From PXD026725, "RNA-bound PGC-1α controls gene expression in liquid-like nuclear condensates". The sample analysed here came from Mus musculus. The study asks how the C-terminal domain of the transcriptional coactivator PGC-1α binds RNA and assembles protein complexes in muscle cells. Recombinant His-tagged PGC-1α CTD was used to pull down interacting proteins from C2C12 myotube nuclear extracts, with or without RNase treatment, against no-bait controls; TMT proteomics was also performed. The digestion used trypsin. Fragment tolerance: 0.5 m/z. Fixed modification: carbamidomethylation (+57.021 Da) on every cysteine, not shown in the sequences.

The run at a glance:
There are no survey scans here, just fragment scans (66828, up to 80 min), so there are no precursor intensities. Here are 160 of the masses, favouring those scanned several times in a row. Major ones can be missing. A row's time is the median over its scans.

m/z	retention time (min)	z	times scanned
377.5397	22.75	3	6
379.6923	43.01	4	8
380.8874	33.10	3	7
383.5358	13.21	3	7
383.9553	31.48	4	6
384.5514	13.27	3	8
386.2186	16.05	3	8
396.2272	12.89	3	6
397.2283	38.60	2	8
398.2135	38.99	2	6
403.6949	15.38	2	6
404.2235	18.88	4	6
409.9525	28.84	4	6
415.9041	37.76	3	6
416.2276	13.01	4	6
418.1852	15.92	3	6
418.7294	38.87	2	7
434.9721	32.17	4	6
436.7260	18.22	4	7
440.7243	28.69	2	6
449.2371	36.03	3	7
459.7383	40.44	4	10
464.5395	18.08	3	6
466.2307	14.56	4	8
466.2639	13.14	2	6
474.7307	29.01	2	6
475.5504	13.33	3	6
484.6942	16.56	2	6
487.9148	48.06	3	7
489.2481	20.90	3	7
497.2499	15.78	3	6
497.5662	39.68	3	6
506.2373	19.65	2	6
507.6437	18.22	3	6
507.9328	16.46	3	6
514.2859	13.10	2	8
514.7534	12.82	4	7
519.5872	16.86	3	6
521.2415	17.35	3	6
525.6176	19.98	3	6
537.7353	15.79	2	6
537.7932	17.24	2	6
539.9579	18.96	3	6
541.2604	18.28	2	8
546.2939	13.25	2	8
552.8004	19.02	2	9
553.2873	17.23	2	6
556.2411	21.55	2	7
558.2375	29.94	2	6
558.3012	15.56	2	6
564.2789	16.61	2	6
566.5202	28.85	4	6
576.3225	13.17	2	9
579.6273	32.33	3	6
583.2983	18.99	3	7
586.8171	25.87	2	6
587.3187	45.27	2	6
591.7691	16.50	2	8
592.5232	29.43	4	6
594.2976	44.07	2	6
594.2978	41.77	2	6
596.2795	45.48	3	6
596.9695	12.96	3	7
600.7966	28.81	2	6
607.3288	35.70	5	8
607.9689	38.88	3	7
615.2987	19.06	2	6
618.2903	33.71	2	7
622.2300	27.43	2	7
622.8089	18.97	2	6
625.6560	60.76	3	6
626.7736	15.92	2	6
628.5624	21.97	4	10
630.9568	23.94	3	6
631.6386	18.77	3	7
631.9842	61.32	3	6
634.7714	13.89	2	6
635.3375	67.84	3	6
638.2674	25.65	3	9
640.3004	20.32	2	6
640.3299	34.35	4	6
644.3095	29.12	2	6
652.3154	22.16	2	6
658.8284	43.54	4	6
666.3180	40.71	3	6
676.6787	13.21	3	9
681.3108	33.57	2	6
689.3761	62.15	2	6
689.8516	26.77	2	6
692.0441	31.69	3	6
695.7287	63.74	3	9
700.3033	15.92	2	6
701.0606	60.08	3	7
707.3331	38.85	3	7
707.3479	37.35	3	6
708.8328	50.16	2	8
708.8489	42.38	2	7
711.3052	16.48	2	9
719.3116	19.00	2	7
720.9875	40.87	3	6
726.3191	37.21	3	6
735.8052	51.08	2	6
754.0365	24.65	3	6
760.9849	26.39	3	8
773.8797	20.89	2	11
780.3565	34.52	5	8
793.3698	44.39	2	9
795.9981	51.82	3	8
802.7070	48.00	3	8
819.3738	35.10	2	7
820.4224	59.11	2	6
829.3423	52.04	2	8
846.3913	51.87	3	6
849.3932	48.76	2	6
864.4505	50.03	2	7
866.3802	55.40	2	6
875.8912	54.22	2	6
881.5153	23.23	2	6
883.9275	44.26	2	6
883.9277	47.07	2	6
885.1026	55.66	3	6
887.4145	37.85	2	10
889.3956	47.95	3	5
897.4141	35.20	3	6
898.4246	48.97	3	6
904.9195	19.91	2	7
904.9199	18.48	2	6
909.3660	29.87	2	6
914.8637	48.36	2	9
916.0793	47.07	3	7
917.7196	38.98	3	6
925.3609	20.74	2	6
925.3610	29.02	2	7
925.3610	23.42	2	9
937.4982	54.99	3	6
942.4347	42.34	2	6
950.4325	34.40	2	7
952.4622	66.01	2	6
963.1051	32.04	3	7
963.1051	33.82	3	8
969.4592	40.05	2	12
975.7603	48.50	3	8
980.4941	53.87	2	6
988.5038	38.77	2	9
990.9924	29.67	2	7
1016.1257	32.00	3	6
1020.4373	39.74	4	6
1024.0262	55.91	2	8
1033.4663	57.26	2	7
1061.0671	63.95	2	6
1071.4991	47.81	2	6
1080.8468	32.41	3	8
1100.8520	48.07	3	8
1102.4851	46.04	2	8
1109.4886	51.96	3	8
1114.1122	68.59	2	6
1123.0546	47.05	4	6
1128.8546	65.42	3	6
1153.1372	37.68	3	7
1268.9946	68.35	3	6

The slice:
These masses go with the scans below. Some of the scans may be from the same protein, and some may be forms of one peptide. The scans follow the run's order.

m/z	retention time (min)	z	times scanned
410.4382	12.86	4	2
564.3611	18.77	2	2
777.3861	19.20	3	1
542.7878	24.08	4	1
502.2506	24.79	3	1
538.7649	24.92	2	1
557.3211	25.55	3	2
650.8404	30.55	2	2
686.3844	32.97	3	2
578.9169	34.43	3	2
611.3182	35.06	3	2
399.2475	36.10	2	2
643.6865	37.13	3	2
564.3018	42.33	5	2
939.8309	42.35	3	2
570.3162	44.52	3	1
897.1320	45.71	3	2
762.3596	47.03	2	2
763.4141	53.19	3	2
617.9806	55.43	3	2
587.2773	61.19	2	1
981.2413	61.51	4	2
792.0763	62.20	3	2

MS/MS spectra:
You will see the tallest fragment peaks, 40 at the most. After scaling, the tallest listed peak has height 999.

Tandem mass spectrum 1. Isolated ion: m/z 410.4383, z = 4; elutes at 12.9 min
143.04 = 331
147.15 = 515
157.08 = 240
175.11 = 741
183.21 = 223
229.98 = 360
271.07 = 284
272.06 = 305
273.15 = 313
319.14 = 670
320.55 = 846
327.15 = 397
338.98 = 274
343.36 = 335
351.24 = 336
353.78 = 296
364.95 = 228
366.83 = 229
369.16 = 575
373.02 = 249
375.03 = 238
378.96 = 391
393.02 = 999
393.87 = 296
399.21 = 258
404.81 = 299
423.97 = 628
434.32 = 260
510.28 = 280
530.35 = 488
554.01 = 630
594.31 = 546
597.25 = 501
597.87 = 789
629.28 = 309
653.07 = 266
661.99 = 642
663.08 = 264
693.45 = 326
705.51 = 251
Likeliest peptide: AASSESSGDREKDSGR
Confidence: very high, 99%
Alternatives: none
From: Splicing factor 3B subunit 2 (Sf3b2, Q3UJB0)
Interpreted peaks: 143.04 = b2 | 157.08 = y1-18 | 175.11 = y1 | 229.98 = b3 | 319.14 = y3 | 338.98 = b8^2 | 434.32 = y4 | 510.28 = y9^2 | 554.01 = y10^2 | 597.25 = y11^2 | 661.99 = y12^2 | 705.51 = y13^2

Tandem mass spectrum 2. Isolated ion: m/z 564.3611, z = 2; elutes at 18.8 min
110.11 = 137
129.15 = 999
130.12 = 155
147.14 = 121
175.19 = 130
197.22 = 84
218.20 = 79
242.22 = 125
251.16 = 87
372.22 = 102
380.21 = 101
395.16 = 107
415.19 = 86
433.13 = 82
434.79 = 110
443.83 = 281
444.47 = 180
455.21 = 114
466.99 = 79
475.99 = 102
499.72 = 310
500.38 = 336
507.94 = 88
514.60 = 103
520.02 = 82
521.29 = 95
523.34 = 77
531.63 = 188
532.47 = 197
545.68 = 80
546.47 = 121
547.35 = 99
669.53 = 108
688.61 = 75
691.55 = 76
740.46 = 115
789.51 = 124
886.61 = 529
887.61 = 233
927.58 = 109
Likeliest peptide: KLPTKQTIAK
Confidence: very high, 99%
Alternatives: none
From: Heparan sulfate 2-O-sulfotransferase 1 (Hs2st1, Q8R3H7)
Interpreted peaks: 129.15 = y1-18 | 147.14 = y1 | 218.20 = y2 | 242.22 = b2 | 415.19 = y4-17 | 443.83 = y8^2 | 500.38 = y9^2 | 688.61 = y6 | 789.51 = y7 | 886.61 = y8 | 887.61 = y8 13C

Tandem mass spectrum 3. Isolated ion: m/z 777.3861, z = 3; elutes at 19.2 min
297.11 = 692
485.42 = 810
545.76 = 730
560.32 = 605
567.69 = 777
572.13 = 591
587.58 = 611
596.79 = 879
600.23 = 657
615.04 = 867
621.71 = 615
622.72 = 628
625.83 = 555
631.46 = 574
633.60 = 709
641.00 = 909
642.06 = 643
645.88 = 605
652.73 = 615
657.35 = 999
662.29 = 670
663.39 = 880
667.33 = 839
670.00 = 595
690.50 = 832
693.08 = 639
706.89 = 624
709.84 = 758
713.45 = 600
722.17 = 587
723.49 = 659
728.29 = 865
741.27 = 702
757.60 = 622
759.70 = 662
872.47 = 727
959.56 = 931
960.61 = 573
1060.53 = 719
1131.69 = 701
Likeliest peptide: SEKPAQSASSPEATSGSAGPVEKK
Confidence: high, 90%
Alternatives: none
From: Histone-lysine N-methyltransferase NSD3 (Nsd3, Q6P2L6)
Interpreted peaks: 600.23 = y5 or b12^2 | 657.35 = y6 | 728.29 = y7 or b7 | 872.47 = y9 | 959.56 = y10 | 960.61 = y10 13C | 1060.53 = y11 | 1131.69 = y12

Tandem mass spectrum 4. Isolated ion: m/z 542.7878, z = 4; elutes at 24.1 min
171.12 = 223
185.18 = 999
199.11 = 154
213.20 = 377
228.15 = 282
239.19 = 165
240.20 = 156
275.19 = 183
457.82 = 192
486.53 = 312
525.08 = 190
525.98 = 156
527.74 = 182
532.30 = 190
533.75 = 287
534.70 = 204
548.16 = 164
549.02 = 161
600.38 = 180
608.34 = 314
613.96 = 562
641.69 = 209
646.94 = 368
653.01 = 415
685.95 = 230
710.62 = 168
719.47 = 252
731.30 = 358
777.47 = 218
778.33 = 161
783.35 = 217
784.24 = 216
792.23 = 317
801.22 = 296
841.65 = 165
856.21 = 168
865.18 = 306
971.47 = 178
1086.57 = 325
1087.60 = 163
Likeliest peptide: IVVQKYHTIN(deam)GHNCEVKK
Confidence: high, 95%
Alternatives: none
From: Heterogeneous nuclear ribonucleoprotein A3 (Hnrnpa3, Q8BG05)
Interpreted peaks: 185.18 = a2 | 213.20 = b2 | 275.19 = y2 | 457.82 = y7^2 | 486.53 = y8^2 | 600.38 = y10^2 | 653.01 = y16^3 | 685.95 = y17^3 | 710.62 = y12-18^2 | 719.47 = y12^2 | 731.30 = b6 | 777.47 = y6 | 801.22 = y13^2 | 856.21 = y14-18^2 | 865.18 = y14^2 | 971.47 = y8 | 1086.57 = y9 | 1087.60 = y9 13C

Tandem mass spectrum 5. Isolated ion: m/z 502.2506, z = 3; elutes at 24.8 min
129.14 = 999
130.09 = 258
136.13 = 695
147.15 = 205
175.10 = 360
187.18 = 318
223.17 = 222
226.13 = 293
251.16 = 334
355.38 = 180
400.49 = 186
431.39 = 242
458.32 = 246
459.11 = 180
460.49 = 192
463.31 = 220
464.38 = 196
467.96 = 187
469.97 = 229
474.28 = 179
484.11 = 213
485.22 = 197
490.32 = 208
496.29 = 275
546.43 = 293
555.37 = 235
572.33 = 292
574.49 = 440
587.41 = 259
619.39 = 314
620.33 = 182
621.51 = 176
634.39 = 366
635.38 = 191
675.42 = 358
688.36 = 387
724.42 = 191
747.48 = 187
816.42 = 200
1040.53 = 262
Likeliest peptide: LHTLDSYEDKQR
Confidence: very high, 99%
Alternatives: none
From: Probable splicing factor YJU2B (Yju2b, Q9D516)
Interpreted peaks: 136.13 = Imm-Y | 175.10 = y1 | 223.17 = a2 | 251.16 = b2 | 431.39 = y3 | 463.31 = y7^2 | 496.29 = precursor-18^3 | 546.43 = y4 | 675.42 = y5 | 1040.53 = y8

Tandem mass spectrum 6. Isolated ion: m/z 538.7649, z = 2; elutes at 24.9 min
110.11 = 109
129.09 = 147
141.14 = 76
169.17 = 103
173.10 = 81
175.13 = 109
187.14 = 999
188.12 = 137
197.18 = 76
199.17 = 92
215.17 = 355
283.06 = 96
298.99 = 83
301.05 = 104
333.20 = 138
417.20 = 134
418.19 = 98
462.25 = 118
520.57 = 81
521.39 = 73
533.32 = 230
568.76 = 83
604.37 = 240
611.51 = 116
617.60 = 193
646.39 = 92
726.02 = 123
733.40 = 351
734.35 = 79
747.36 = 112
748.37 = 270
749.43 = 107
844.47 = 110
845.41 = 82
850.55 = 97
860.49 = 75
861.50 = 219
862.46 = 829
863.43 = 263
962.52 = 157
Likeliest peptide: TLEEAAEASR
Confidence: very high, 99%
Alternatives: none
From: Probable splicing factor YJU2B (Yju2b, Q9D516)
Interpreted peaks: 175.13 = y1 | 187.14 = a2 | 197.18 = b2-18 | 215.17 = b2 | 333.20 = y3 | 462.25 = y4 | 533.32 = y5 | 604.37 = y6 | 733.40 = y7 | 734.35 = y7 13C | 862.46 = y8 | 863.43 = y8 13C

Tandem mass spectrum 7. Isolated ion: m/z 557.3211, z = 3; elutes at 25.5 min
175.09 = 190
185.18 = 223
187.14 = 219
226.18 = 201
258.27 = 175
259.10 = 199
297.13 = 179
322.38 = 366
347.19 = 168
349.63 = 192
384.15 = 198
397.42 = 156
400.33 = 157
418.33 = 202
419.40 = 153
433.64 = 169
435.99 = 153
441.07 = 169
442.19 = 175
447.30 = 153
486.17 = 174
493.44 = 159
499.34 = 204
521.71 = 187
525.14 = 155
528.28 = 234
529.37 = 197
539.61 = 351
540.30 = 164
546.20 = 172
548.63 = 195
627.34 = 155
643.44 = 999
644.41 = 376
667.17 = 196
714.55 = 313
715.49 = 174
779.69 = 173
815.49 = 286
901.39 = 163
Likeliest peptide: IKKEQVETAPQASLK
Confidence: very high, 99%
Alternatives: none
From: Histone-lysine N-methyltransferase NSD3 (Nsd3, Q6P2L6)
Interpreted peaks: 322.38 = y6^2 | 347.19 = y3 | 400.33 = y4-18 | 418.33 = y4 | 499.34 = b4 | 627.34 = b5 or b11^2 | 643.44 = y6 | 644.41 = y6 13C | 714.55 = y7 | 715.49 = y7 13C | 815.49 = y8

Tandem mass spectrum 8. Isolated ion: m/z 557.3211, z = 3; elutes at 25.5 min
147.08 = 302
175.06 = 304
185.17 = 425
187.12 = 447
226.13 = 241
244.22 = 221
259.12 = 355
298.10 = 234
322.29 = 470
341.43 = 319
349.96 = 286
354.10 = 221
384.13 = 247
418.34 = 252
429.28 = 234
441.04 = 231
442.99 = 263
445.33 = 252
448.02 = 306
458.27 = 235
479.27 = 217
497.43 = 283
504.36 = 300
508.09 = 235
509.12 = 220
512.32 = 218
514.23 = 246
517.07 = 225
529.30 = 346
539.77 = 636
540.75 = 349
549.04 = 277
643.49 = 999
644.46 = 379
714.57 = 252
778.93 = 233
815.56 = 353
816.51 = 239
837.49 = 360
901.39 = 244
Same precursor as scan 7 and at about the same time. Recurring here: scan 7's y4, y6, y6^2, y7 and y8.
Likeliest peptide: IKKEQVETAPQASLK
Confidence: very high, 99%
Alternatives: none
From: Histone-lysine N-methyltransferase NSD3 (Nsd3, Q6P2L6)
Interpreted peaks: 147.08 = y1 | 322.29 = y6^2 | 418.34 = y4 | 479.27 = b8^2 | 643.49 = y6 | 644.46 = y6 13C | 714.57 = y7 | 778.93 = y14^2 | 815.56 = y8 | 816.51 = y8 13C

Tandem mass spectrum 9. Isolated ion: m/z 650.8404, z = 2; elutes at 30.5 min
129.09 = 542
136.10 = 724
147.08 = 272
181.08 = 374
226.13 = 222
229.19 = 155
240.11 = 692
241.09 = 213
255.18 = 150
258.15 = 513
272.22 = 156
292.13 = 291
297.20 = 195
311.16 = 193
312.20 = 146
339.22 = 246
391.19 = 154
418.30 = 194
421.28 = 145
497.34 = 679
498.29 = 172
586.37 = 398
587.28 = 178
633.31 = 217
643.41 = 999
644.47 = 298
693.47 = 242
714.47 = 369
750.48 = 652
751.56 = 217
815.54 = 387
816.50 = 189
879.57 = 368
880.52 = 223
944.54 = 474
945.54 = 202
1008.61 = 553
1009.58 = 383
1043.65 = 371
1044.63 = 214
Relative to scan 7, the neutral mass is about 369.28 Da lighter. Shared peaks include scan 7's y4, y6, y7 and y8.
Likeliest peptide: EQVETAPQASLK
Confidence: very high, 99%
Alternatives: none
From: Histone-lysine N-methyltransferase NSD3 (Nsd3, Q6P2L6)
Interpreted peaks: 129.09 = y1-18 | 147.08 = y1 | 240.11 = b2-18 | 258.15 = b2 | 339.22 = b3-18 | 418.30 = y4 | 586.37 = y11^2 | 587.28 = b5 | 643.41 = y6 | 644.47 = y6 13C | 714.47 = y7 | 815.54 = y8 | 816.50 = y8 13C | 944.54 = y9 | 945.54 = y9 13C | 1043.65 = y10 | 1044.63 = y10 13C

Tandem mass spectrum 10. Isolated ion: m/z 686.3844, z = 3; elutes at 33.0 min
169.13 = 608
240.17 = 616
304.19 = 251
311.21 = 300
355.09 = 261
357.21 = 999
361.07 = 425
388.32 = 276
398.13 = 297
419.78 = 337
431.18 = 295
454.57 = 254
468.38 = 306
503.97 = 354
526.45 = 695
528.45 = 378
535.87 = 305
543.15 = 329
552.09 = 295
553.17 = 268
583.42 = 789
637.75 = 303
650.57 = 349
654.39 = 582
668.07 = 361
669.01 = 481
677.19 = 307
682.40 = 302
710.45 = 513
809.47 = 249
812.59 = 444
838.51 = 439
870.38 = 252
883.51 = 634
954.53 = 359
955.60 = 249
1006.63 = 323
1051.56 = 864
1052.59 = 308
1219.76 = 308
Likeliest peptide: KEAAKPAAAPAPAASAAPEPLK
Confidence: very high, 99%
Alternatives: none
From: Myosin light chain 4 (Myl4, P09541)
Interpreted peaks: 240.17 = b2-18 | 304.19 = b6-18^2 | 311.21 = b3-18 | 357.21 = y3 | 419.78 = b9^2 | 468.38 = b10^2 | 503.97 = b11^2 | 526.45 = y11^2 | 528.45 = b5 | 552.09 = b12^2 | 583.42 = y5 | 654.39 = y6 | 812.59 = y8 | 838.51 = b9 | 883.51 = y9 | 954.53 = y10 | 955.60 = y10 13C | 1006.63 = b11 | 1051.56 = y11 | 1052.59 = y11 13C | 1219.76 = y13

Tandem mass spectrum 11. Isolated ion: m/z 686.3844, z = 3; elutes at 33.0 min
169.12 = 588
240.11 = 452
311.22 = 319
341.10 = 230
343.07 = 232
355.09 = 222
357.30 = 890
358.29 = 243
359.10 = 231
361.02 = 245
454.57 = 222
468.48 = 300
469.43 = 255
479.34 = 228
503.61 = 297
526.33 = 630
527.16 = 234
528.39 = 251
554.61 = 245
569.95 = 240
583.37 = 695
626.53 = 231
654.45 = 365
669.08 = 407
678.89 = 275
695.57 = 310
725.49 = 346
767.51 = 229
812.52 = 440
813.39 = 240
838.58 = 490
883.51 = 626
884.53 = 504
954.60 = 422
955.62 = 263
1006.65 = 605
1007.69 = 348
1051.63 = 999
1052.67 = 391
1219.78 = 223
Same precursor as scan 10 and at about the same time. Recurring here: that scan's y5, y6, y8, y9, y10, y11, y11^2 and y13.
Likeliest peptide: KEAAKPAAAPAPAASAAPEPLK
Confidence: very high, 99%
Alternatives: none
From: Myosin light chain 4 (Myl4, P09541)
Interpreted peaks: 311.22 = b3-18 | 357.30 = y3 | 358.29 = y3 13C | 468.48 = b10^2 | 503.61 = b11^2 | 526.33 = y11^2 | 528.39 = b5 | 583.37 = y5 | 654.45 = y6 | 725.49 = y7 | 767.51 = b8 | 812.52 = y8 | 813.39 = y8 13C | 838.58 = b9 | 883.51 = y9 | 954.60 = y10 | 955.62 = y10 13C | 1006.65 = b11 | 1007.69 = b11 13C | 1051.63 = y11 | 1052.67 = y11 13C | 1219.78 = y13

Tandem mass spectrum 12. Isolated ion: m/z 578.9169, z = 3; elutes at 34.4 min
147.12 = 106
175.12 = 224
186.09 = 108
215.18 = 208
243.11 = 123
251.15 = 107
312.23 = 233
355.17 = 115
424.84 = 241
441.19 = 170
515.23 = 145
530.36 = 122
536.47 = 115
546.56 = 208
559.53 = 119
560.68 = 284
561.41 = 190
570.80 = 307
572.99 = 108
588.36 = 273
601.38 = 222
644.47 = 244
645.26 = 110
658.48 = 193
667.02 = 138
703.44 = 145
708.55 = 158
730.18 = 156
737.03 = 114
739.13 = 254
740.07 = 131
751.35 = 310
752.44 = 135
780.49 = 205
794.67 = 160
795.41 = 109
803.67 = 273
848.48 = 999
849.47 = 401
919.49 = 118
Likeliest peptide: unassigned

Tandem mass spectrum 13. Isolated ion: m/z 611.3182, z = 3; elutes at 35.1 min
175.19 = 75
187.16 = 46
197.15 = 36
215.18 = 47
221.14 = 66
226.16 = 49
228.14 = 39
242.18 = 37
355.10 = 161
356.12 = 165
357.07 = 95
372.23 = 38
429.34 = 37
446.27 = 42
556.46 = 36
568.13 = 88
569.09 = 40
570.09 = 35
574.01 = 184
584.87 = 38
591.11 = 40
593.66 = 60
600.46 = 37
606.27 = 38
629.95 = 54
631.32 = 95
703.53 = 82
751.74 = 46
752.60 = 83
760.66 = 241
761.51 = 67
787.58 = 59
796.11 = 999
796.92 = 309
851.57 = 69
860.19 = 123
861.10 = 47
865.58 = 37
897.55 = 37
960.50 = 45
Likeliest peptide: LKANFNIREDANPSSR
Confidence: very high, 99%
Alternatives: none
From: tRNA (guanine(26)-N(2))-dimethyltransferase (Trmt1, Q3TX08)
Interpreted peaks: 242.18 = b2 | 446.27 = y4 | 574.01 = y15^3 | 629.95 = y11^2 | 631.32 = y6 | 703.53 = y12^2 | 760.66 = y13^2 | 796.11 = y14^2 | 860.19 = y15^2

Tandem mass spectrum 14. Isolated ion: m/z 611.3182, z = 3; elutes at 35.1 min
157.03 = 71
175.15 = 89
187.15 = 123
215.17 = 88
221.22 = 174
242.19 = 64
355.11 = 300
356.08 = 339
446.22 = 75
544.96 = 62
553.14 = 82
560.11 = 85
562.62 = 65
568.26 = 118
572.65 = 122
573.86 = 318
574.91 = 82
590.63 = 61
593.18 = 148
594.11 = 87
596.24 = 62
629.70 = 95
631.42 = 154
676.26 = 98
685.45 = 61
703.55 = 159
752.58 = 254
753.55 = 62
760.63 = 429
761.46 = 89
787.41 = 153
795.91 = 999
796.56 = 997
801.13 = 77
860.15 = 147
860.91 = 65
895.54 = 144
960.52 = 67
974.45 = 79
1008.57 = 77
Same precursor as scan 13 and at about the same time. Recurring here: that scan's y4, y6, y11^2, y12^2, y13^2, y14^2, y15^2 and y15^3.
Likeliest peptide: LKANFNIREDANPSSR
Confidence: very high, 99%
Alternatives: none
From: tRNA (guanine(26)-N(2))-dimethyltransferase (Trmt1, Q3TX08)
Interpreted peaks: 175.15 = y1 | 242.19 = b2 | 446.22 = y4 | 560.11 = y5 | 572.65 = y10^2 | 573.86 = y15^3 | 629.70 = y11^2 | 631.42 = y6 | 703.55 = y12^2 | 760.63 = y13^2 | 795.91 = y14^2 | 860.15 = y15^2

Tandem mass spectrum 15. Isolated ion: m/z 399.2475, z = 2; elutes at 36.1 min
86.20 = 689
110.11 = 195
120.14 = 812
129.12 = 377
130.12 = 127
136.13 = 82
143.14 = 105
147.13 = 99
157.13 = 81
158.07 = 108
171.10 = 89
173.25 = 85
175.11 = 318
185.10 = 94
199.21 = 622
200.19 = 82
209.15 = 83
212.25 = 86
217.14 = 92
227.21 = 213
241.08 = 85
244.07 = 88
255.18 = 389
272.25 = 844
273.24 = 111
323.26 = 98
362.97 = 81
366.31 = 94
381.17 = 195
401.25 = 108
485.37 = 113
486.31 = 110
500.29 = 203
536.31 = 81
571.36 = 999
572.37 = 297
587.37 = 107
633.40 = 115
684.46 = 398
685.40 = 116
Likeliest peptide: ILAVEPR
Confidence: very high, 98%
Alternatives: none
From: tRNA (guanine(26)-N(2))-dimethyltransferase (Trmt1, Q3TX08)
Interpreted peaks: 157.13 = y1-18 | 175.11 = y1 | 199.21 = a2 | 209.15 = b2-18 | 227.21 = b2 | 255.18 = y2-17 | 272.25 = y2 | 401.25 = y3 | 500.29 = y4 | 571.36 = y5 | 572.37 = y5 13C | 684.46 = y6 | 685.40 = y6 13C

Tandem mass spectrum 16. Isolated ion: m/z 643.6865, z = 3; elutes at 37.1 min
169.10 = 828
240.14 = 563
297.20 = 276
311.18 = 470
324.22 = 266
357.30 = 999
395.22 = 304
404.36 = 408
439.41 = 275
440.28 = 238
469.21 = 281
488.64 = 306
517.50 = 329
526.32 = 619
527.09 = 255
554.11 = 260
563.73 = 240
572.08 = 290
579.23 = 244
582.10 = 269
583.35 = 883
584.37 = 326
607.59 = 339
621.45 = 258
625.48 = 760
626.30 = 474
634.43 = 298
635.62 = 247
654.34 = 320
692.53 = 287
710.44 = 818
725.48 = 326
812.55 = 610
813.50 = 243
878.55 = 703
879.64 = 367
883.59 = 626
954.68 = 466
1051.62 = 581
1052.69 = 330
Compared with scan 10, this peptide measures about 128.09 Da lighter. Shared peaks include scan 10's y3, y5, y6, y8, y9, y10, y11 and y11^2. Moved by the same mass, divided by the ion's charge: that scan's b9 to 710.44 (b8 here), b10^2 to 404.36 (b9^2 here), b11 to 878.55 (b10 here).
Likeliest peptide: EAAKPAAAPAPAASAAPEPLK
Confidence: very high, 99%
Alternatives: none
From: Myosin light chain 4 (Myl4, P09541)
Interpreted peaks: 357.30 = y3 | 404.36 = b9^2 | 488.64 = b11^2 | 526.32 = y11^2 | 583.35 = y5 | 584.37 = y5 13C | 621.45 = b7-18 | 654.34 = y6 | 710.44 = b8 | 725.48 = y7 | 812.55 = y8 | 813.50 = y8 13C | 878.55 = b10 | 879.64 = b10 13C | 883.59 = y9 | 954.68 = y10 | 1051.62 = y11 | 1052.69 = y11 13C

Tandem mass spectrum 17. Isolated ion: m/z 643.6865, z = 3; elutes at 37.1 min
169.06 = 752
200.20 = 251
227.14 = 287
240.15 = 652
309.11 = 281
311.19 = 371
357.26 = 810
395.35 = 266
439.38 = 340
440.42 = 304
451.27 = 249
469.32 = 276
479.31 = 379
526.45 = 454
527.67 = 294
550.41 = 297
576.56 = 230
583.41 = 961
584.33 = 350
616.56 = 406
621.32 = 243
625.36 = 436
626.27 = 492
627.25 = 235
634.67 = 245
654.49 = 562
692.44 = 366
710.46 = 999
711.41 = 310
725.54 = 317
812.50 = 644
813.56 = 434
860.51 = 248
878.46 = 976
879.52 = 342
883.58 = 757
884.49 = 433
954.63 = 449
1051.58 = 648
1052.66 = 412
Same precursor as scan 16 and at about the same time. Recurring here: scan 16's y5, y6, y7, y8, y9, y10, y11 and y11^2.
Likeliest peptide: EAAKPAAAPAPAASAAPEPLK
Confidence: very high, 99%
Alternatives: none
From: Myosin light chain 4 (Myl4, P09541)
Interpreted peaks: 357.26 = y3 | 395.35 = b9-18^2 | 479.31 = b5-18 or b11-18^2 | 526.45 = y11^2 | 550.41 = b6-18 or b13-18^2 | 583.41 = y5 | 584.33 = y5 13C | 621.32 = b7-18 | 654.49 = y6 | 692.44 = b8-18 | 710.46 = b8 | 711.41 = b8 13C | 725.54 = y7 | 812.50 = y8 | 813.56 = y8 13C | 860.51 = b10-18 | 878.46 = b10 | 879.52 = b10 13C | 883.58 = y9 | 884.49 = y9 13C | 954.63 = y10 | 1051.58 = y11 | 1052.66 = y11 13C

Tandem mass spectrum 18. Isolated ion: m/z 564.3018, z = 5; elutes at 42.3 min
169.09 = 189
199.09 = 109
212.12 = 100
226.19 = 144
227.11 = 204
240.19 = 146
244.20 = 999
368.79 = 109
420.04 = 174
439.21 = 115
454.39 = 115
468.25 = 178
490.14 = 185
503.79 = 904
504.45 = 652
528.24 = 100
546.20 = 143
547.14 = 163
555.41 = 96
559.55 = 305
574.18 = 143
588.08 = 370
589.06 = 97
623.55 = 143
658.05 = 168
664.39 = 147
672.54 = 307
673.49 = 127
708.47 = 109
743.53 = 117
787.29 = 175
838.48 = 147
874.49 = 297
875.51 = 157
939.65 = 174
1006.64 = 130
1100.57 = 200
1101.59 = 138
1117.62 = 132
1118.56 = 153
Against scan 10, this peptide measures about 760.34 Da heavier. Recurring here: that scan's b5, b9, b9^2, b10^2, b11 and b11^2. Moved by the same mass: scan 10's y3 to 1117.62 (y10 here).
Likeliest peptide: KEAAKPAAAPAPAASAAPEPLKDSAFDPK
Confidence: very high, 99%
Alternatives: none
From: Myosin light chain 4 (Myl4, P09541)
Interpreted peaks: 226.19 = y2-18 | 227.11 = y2-17 | 240.19 = b2-18 | 244.20 = y2 | 420.04 = b9^2 | 454.39 = y8^2 | 468.25 = b10^2 | 503.79 = b11^2 | 528.24 = b5 | 559.55 = y10^2 | 588.08 = b13^2 | 623.55 = b14^2 | 658.05 = b15-18^2 | 664.39 = y6 | 672.54 = y12^2 | 743.53 = y14^2 | 787.29 = y15^2 | 838.48 = b9 | 1006.64 = b11 | 1100.57 = y10-17 | 1101.59 = y10-17 13C | 1117.62 = y10

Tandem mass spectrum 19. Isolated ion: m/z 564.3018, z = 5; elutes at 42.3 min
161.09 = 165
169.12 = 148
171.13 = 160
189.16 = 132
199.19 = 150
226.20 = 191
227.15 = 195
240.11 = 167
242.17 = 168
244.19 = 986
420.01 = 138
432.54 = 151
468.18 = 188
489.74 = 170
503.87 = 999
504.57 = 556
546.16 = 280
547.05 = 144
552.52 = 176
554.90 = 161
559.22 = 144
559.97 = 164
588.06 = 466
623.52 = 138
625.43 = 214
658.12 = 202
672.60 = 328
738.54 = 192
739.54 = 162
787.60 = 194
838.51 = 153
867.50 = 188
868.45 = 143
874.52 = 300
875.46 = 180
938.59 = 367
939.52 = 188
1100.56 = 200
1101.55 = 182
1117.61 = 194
The same precursor as scan 18 and at about the same time. The peaks in common include scan 18's b9, b9^2, b11^2, b13^2, b14^2, y2, y10 and y12^2.
Likeliest peptide: KEAAKPAAAPAPAASAAPEPLKDSAFDPK
Confidence: high, 90%
Alternatives: none
From: Myosin light chain 4 (Myl4, P09541)
Interpreted peaks: 226.20 = y2-18 | 227.15 = y2-17 | 240.11 = b2-18 | 244.19 = y2 | 420.01 = b9^2 | 503.87 = b11^2 | 552.52 = b12^2 | 559.22 = y5-18 or y10^2 | 588.06 = b13^2 | 623.52 = b14^2 | 625.43 = b6 | 658.12 = b15-18^2 | 672.60 = y12^2 | 838.51 = b9 | 1100.56 = y10-17 | 1117.61 = y10

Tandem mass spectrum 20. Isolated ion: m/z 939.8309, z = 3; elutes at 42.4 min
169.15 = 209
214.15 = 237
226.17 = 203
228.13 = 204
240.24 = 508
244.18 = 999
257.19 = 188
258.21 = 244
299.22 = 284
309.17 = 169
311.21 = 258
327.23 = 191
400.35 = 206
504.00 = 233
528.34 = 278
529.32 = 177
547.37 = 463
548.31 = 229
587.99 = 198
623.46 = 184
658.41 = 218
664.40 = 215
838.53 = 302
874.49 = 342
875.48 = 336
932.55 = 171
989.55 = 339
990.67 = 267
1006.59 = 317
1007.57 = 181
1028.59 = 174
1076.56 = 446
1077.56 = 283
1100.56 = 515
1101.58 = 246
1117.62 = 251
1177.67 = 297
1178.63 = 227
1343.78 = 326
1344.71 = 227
The same neutral mass as scan 18, in a different charge state and at about the same time. Recurring here: scan 18's b9, b11, b11^2, b13^2, b14^2, y2, y6 and y10.
Likeliest peptide: KEAAKPAAAPAPAASAAPEPLKDSAFDPK
Confidence: high, 90%
Alternatives: none
From: Myosin light chain 4 (Myl4, P09541)
Interpreted peaks: 226.17 = y2-18 | 240.24 = b2-18 | 244.18 = y2 | 258.21 = b2 | 311.21 = b3-18 | 400.35 = b4 | 504.00 = b11^2 | 528.34 = b5 | 587.99 = b13^2 | 623.46 = b14^2 | 664.40 = y6 | 838.53 = b9 | 989.55 = b11-17 | 1006.59 = b11 | 1007.57 = b11 13C | 1100.56 = y10-17 | 1101.58 = y10-17 13C | 1117.62 = y10 | 1343.78 = y12 | 1344.71 = y12 13C

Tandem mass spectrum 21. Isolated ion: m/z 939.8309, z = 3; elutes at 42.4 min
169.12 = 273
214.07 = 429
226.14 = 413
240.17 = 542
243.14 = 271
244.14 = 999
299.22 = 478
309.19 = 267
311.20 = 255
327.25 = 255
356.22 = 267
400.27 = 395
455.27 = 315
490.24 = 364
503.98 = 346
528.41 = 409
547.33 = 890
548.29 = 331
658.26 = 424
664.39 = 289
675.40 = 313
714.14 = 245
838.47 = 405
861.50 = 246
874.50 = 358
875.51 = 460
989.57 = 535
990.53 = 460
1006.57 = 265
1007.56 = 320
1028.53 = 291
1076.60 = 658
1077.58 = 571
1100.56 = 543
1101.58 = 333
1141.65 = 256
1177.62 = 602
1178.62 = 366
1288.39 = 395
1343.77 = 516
Same precursor as scan 20 and at about the same time. Recurring here: scan 20's b4, b5, b9, b11, b11^2, y2, y6 and y12.
Likeliest peptide: KEAAKPAAAPAPAASAAPEPLKDSAFDPK
Confidence: high, 90%
Alternatives: none
From: Myosin light chain 4 (Myl4, P09541)
Interpreted peaks: 226.14 = y2-18 | 240.17 = b2-18 | 244.14 = y2 | 311.20 = b3-18 | 400.27 = b4 | 503.98 = b11^2 | 528.41 = b5 | 664.39 = y6 | 838.47 = b9 | 989.57 = b11-17 | 1006.57 = b11 | 1343.77 = y12

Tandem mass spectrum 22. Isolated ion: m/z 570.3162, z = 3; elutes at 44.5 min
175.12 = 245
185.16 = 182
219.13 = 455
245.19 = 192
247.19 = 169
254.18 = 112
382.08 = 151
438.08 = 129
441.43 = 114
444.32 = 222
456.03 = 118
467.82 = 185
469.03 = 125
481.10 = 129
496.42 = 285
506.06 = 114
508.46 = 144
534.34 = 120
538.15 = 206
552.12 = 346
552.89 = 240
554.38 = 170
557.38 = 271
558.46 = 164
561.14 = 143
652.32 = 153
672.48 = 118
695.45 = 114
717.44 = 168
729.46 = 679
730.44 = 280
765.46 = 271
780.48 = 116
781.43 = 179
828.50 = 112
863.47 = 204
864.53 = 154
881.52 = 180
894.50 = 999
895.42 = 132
Likeliest peptide: RPPPSSTGTVGDLGIVR
Confidence: very high, 99%
Alternatives: none
From: Probable splicing factor YJU2B (Yju2b, Q9D516)
Interpreted peaks: 175.12 = y1 | 254.18 = b2 | 441.43 = b9^2 | 444.32 = y4 | 557.38 = y5 | 672.48 = y6 | 695.45 = a7 | 729.46 = y7 | 730.44 = y7 13C | 780.48 = b8 | 828.50 = y8 | 863.47 = b9-18 | 881.52 = b9

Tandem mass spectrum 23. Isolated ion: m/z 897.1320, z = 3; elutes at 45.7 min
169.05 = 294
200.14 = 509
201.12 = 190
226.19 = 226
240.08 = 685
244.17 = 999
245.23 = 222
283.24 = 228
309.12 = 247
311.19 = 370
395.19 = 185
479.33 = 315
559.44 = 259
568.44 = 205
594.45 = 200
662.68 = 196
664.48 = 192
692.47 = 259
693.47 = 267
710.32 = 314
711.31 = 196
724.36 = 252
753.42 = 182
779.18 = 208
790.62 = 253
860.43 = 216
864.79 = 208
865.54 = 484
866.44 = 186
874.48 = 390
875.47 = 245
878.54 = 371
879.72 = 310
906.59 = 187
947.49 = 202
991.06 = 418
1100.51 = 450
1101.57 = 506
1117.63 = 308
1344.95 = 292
Relative to scan 20, the neutral mass is about 128.10 Da lighter. Shared peaks include that scan's y2 and y6. Moved by the same mass: that scan's b9 to 710.32 (b8 here), b11 to 878.54 (b10 here).
Likeliest peptide: EAAKPAAAPAPAASAAPEPLKDSAFDPK
Confidence: high, 90%
Alternatives: none
From: Myosin light chain 4 (Myl4, P09541)
Interpreted peaks: 226.19 = y2-18 | 244.17 = y2 | 479.33 = b5-18 | 559.44 = b13^2 or y10^2 | 568.44 = b6 | 664.48 = y6 | 692.47 = b8-18 | 693.47 = b8-17 | 710.32 = b8 | 860.43 = b10-18 | 878.54 = b10 | 906.59 = y18^2 | 1117.63 = y10 or b13

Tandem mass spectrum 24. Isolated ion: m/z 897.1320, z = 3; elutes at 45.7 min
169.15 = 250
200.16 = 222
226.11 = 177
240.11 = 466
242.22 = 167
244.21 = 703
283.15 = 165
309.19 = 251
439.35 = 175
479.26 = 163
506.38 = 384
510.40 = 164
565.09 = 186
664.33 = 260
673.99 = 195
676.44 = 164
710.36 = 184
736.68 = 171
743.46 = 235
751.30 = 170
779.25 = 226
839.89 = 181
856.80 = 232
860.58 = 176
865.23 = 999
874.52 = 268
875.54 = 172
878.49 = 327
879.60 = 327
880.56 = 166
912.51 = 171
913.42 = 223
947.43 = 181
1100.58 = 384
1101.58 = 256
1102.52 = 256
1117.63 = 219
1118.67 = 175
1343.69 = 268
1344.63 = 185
Same precursor as scan 23 and at about the same time. The peaks in common include scan 23's b8, b10, y2 and y6.
Likeliest peptide: EAAKPAAAPAPAASAAPEPLKDSAFDPK
Confidence: high, 90%
Alternatives: none
From: Myosin light chain 4 (Myl4, P09541)
Interpreted peaks: 226.11 = y2-18 | 244.21 = y2 | 479.26 = b5-18 | 506.38 = y4 | 664.33 = y6 | 673.99 = b16^2 | 710.36 = b8 | 743.46 = y14^2 | 779.25 = y7 | 878.49 = b10 | 1100.58 = b13-17 or y10-17 | 1117.63 = y10 or b13 | 1343.69 = y12 | 1344.63 = y12 13C

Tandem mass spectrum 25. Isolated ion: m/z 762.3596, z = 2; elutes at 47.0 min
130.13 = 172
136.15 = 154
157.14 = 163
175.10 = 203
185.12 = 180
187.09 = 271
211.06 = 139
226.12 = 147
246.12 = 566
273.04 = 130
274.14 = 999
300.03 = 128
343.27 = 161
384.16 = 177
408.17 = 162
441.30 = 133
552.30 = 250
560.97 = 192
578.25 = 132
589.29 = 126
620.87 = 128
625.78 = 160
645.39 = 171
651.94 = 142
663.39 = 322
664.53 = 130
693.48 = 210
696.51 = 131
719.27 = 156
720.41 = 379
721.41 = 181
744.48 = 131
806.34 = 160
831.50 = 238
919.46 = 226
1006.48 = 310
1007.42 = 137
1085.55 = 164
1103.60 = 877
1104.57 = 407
Likeliest peptide: SWFPSAQGPSASSSK
Confidence: very high, 99%
Alternatives: none
From: Probable splicing factor YJU2B (Yju2b, Q9D516)
Interpreted peaks: 130.13 = y1-17 | 246.12 = a2 | 274.14 = b2 | 408.17 = y4 | 552.30 = y12^2 | 625.78 = y13^2 | 645.39 = y7-18 | 663.39 = y7 | 664.53 = y7 13C | 720.41 = y8 | 721.41 = y8 13C | 831.50 = y9-17 | 919.46 = y10 | 1006.48 = y11 | 1007.42 = y11 13C | 1085.55 = y12-18 | 1103.60 = y12 | 1104.57 = y12 13C

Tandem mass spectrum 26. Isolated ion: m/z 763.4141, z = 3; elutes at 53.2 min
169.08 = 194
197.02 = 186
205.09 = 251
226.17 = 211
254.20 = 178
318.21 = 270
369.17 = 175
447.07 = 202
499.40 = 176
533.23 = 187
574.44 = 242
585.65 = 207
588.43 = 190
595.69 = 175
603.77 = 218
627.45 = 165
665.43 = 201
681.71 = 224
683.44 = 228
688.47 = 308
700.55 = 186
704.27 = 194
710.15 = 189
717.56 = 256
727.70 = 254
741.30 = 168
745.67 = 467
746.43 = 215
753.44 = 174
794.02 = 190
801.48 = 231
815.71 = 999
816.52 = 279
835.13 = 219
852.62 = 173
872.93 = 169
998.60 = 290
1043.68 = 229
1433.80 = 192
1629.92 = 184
Likeliest peptide: M(ox)GLEVIPVTSTTNKITVQQGR
Confidence: high, 90%
Alternatives: none
From: Pre-mRNA 3'-end-processing factor FIP1 (Fip1l1, Q9D824)
Interpreted peaks: 205.09 = b2 | 318.21 = b3 | 688.47 = y6 | 717.56 = y13^2 | 801.48 = y7 | 815.71 = y15^2 | 1043.68 = y9 | 1433.80 = y13 | 1629.92 = y15

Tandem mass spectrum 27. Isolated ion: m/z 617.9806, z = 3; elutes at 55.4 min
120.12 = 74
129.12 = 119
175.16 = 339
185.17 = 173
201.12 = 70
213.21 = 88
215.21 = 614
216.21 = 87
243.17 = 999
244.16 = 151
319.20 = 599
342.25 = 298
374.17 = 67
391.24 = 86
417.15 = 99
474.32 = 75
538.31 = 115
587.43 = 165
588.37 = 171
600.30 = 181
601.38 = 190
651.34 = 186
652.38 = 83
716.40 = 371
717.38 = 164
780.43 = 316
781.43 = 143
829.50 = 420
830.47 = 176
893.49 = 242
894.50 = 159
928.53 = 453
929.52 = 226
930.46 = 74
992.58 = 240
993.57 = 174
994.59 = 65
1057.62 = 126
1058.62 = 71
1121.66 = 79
Likeliest peptide: unassigned

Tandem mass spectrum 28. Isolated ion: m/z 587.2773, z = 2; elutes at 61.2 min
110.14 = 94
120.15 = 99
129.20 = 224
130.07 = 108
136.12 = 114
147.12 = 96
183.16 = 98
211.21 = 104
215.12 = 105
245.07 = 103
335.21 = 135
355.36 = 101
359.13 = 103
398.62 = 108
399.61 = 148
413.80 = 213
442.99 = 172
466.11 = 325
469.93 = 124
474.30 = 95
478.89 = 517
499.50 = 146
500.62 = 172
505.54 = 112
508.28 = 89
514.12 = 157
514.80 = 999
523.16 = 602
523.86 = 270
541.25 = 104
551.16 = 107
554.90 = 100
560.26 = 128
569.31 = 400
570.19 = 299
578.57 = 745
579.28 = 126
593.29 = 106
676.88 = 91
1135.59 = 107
Likeliest peptide: no confident match

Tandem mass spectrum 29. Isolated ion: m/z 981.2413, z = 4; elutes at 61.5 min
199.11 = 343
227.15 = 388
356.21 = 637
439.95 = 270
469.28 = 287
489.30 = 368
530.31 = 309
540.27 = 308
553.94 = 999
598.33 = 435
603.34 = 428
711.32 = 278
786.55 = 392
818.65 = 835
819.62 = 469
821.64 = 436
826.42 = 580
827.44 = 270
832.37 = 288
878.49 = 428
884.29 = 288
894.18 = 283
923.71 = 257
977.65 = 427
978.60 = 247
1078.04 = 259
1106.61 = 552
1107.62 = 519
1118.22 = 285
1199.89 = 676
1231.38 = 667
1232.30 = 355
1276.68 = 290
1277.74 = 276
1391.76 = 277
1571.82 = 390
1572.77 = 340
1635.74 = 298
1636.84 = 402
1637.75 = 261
Likeliest peptide: KGPAPELQGVEVALAPEELELDPM(ox)AMTQKYEEHVR with an M+1 precursor
Confidence: low, 45%
Alternatives: KGPAPELQGVEVALAPEELELDPMAM(ox)TQKYEEHVR with an M+1 precursor, low, 40%
The doubt is over which residue is modified.
From: Splicing factor 3B subunit 2 (Sf3b2, Q3UJB0)
Interpreted peaks for the first candidate: 439.95 = b9^2 | 489.30 = b10^2 | 540.27 = y4 | 553.94 = b11^2 | 603.34 = b12^2 | 818.65 = y13^2 | 832.37 = y6 | 878.49 = b9 | 977.65 = b10 | 978.60 = b10 13C | 1078.04 = b21-17^2 | 1106.61 = b11 | 1118.22 = y18^2 | 1231.38 = y20^2 | 1276.68 = b13 | 1277.74 = b13 13C | 1391.76 = y11 | 1635.74 = y13

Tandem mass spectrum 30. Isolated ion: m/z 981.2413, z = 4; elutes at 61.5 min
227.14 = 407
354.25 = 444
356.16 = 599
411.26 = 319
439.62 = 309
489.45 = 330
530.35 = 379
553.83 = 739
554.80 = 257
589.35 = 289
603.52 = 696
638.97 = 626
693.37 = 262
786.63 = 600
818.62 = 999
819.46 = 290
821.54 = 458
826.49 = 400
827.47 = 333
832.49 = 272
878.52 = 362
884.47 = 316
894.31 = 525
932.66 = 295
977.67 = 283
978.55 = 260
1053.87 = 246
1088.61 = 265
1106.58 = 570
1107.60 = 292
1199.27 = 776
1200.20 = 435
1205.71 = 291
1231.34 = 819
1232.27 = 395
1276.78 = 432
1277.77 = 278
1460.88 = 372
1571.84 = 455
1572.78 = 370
Likeliest peptide: KGPAPELQGVEVALAPEELELDPM(ox)AMTQKYEEHVR with an M+1 precursor
Confidence: low, 45%
Alternatives: KGPAPELQGVEVALAPEELELDPMAM(ox)TQKYEEHVR with an M+1 precursor, low, 40%
The doubt is over which residue is modified.
From: Splicing factor 3B subunit 2 (Sf3b2, Q3UJB0)
Interpreted peaks for the first candidate: 354.25 = b4 | 411.26 = y3 | 489.45 = b10^2 | 553.83 = b11^2 | 603.52 = b12^2 | 638.97 = b13^2 | 693.37 = b7 | 818.62 = y13^2 | 821.54 = b8 | 832.49 = y6 | 878.52 = b9 | 932.66 = y15^2 | 977.67 = b10 | 1053.87 = y17^2 | 1088.61 = y8 | 1106.58 = b11 | 1107.60 = b11 13C | 1205.71 = b12 | 1231.34 = y20^2 | 1276.78 = b13 | 1277.77 = b13 13C | 1460.88 = b15

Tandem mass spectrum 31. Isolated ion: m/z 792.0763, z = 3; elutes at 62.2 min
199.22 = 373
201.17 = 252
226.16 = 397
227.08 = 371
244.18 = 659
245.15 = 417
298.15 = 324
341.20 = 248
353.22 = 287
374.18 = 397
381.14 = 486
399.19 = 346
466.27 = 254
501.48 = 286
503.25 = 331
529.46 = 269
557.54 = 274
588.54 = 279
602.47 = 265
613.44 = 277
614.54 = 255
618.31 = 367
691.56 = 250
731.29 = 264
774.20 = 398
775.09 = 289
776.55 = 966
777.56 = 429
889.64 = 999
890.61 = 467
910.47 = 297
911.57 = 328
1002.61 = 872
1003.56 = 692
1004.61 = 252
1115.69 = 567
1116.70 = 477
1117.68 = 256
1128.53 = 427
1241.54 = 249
Likeliest peptide: QDATLDEEEDIIIIYNRVPK
Confidence: high, 90%
Alternatives: none
From: Heparan sulfate 2-O-sulfotransferase 1 (Hs2st1, Q8R3H7)
Interpreted peaks: 226.16 = y2-18 or b2-18 | 244.18 = y2 or b2 | 298.15 = b3-17 | 399.19 = b4-17 | 613.44 = y5 | 776.55 = y6 | 777.56 = y6 13C | 889.64 = y7 | 890.61 = y7 13C | 1002.61 = y8 | 1003.56 = y8 13C | 1115.69 = y9 | 1116.70 = y9 13C | 1241.54 = b11-18

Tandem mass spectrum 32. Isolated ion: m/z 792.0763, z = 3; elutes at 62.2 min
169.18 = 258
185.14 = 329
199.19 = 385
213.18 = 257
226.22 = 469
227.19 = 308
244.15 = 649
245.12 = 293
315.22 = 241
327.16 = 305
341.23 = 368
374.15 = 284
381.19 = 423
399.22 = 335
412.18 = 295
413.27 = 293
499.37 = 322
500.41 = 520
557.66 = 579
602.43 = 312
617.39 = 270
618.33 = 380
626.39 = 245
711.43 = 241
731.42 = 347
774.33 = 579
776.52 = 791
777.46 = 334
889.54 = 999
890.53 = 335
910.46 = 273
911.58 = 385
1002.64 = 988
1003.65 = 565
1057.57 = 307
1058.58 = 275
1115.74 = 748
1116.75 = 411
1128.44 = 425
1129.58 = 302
Same precursor as scan 31 and at about the same time. Shared peaks include scan 31's y6, y7, y8 and y9.
Likeliest peptide: QDATLDEEEDIIIIYNRVPK
Confidence: high, 90%
Alternatives: none
From: Heparan sulfate 2-O-sulfotransferase 1 (Hs2st1, Q8R3H7)
Interpreted peaks: 226.22 = y2-18 | 244.15 = y2 or b2 | 315.22 = b3 | 399.22 = b4-17 | 499.37 = y4 | 626.39 = b6-18 | 711.43 = y18^3 | 776.52 = y6 | 777.46 = y6 13C | 889.54 = y7 | 890.53 = y7 13C | 1002.64 = y8 | 1003.65 = y8 13C | 1115.74 = y9 | 1116.75 = y9 13C

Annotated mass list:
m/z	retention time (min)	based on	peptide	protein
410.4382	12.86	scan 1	AASSESSGDREKDSGR	Sf3b2
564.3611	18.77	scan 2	KLPTKQTIAK	Hs2st1
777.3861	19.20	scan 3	SEKPAQSASSPEATSGSAGPVEKK	Nsd3
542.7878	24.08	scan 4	IVVQKYHTIN(deam)GHNCEVKK	Hnrnpa3
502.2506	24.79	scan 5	LHTLDSYEDKQR	Yju2b
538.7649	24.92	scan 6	TLEEAAEASR	Yju2b
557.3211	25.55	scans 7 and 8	IKKEQVETAPQASLK	Nsd3
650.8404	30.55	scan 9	EQVETAPQASLK	Nsd3
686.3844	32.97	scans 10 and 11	KEAAKPAAAPAPAASAAPEPLK	Myl4
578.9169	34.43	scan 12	unlabelled	-
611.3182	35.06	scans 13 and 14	LKANFNIREDANPSSR	Trmt1
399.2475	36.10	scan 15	ILAVEPR	Trmt1
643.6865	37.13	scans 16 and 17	EAAKPAAAPAPAASAAPEPLK	Myl4
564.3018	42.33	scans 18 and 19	KEAAKPAAAPAPAASAAPEPLKDSAFDPK	Myl4
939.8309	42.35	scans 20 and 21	KEAAKPAAAPAPAASAAPEPLKDSAFDPK	Myl4
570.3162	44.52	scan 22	RPPPSSTGTVGDLGIVR	Yju2b
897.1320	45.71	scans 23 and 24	EAAKPAAAPAPAASAAPEPLKDSAFDPK	Myl4
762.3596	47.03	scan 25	SWFPSAQGPSASSSK	Yju2b
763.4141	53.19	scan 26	M(ox)GLEVIPVTSTTNKITVQQGR	Fip1l1
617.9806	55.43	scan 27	unlabelled	-
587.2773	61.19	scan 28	unlabelled	-
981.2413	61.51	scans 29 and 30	KGPAPELQGVEVALAPEELELDPM(ox)AMTQKYEEHVR with an M+1 precursor (site uncertain)	Sf3b2
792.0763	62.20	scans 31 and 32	QDATLDEEEDIIIIYNRVPK	Hs2st1

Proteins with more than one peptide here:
- Scans 1, 29 and 30: 2 peptides of Splicing factor 3B subunit 2 (Sf3b2, Q3UJB0). These scans cover residues 324-339 and 798-832 of its 878 residues.
- Scans 2, 31 and 32: 2 peptides of Heparan sulfate 2-O-sulfotransferase 1 (Hs2st1, Q8R3H7). These scans cover residues 64-83 and 294-303 of its 356 residues.
- Scans 3, 7, 8 and 9: 3 peptides of Histone-lysine N-methyltransferase NSD3 (Nsd3, Q6P2L6). These scans cover residues 552-575 and 599-613 of its 1439 residues.
- Scans 5, 6, 22 and 25: 4 peptides of Probable splicing factor YJU2B (Yju2b, Q9D516). These scans cover residues 233-244, 254-268, 281-297 and 331-340 of its 385 residues.
- Scans 10, 11, 16, 17, 18, 19, 20, 21, 23 and 24: 4 peptides of Myosin light chain 4 (Myl4, P09541). These scans cover residues 10-38 of its 193 residues.
- Scans 13, 14 and 15: 2 peptides of tRNA (guanine(26)-N(2))-dimethyltransferase (Trmt1, Q3TX08). These scans cover residues 521-543 of its 663 residues.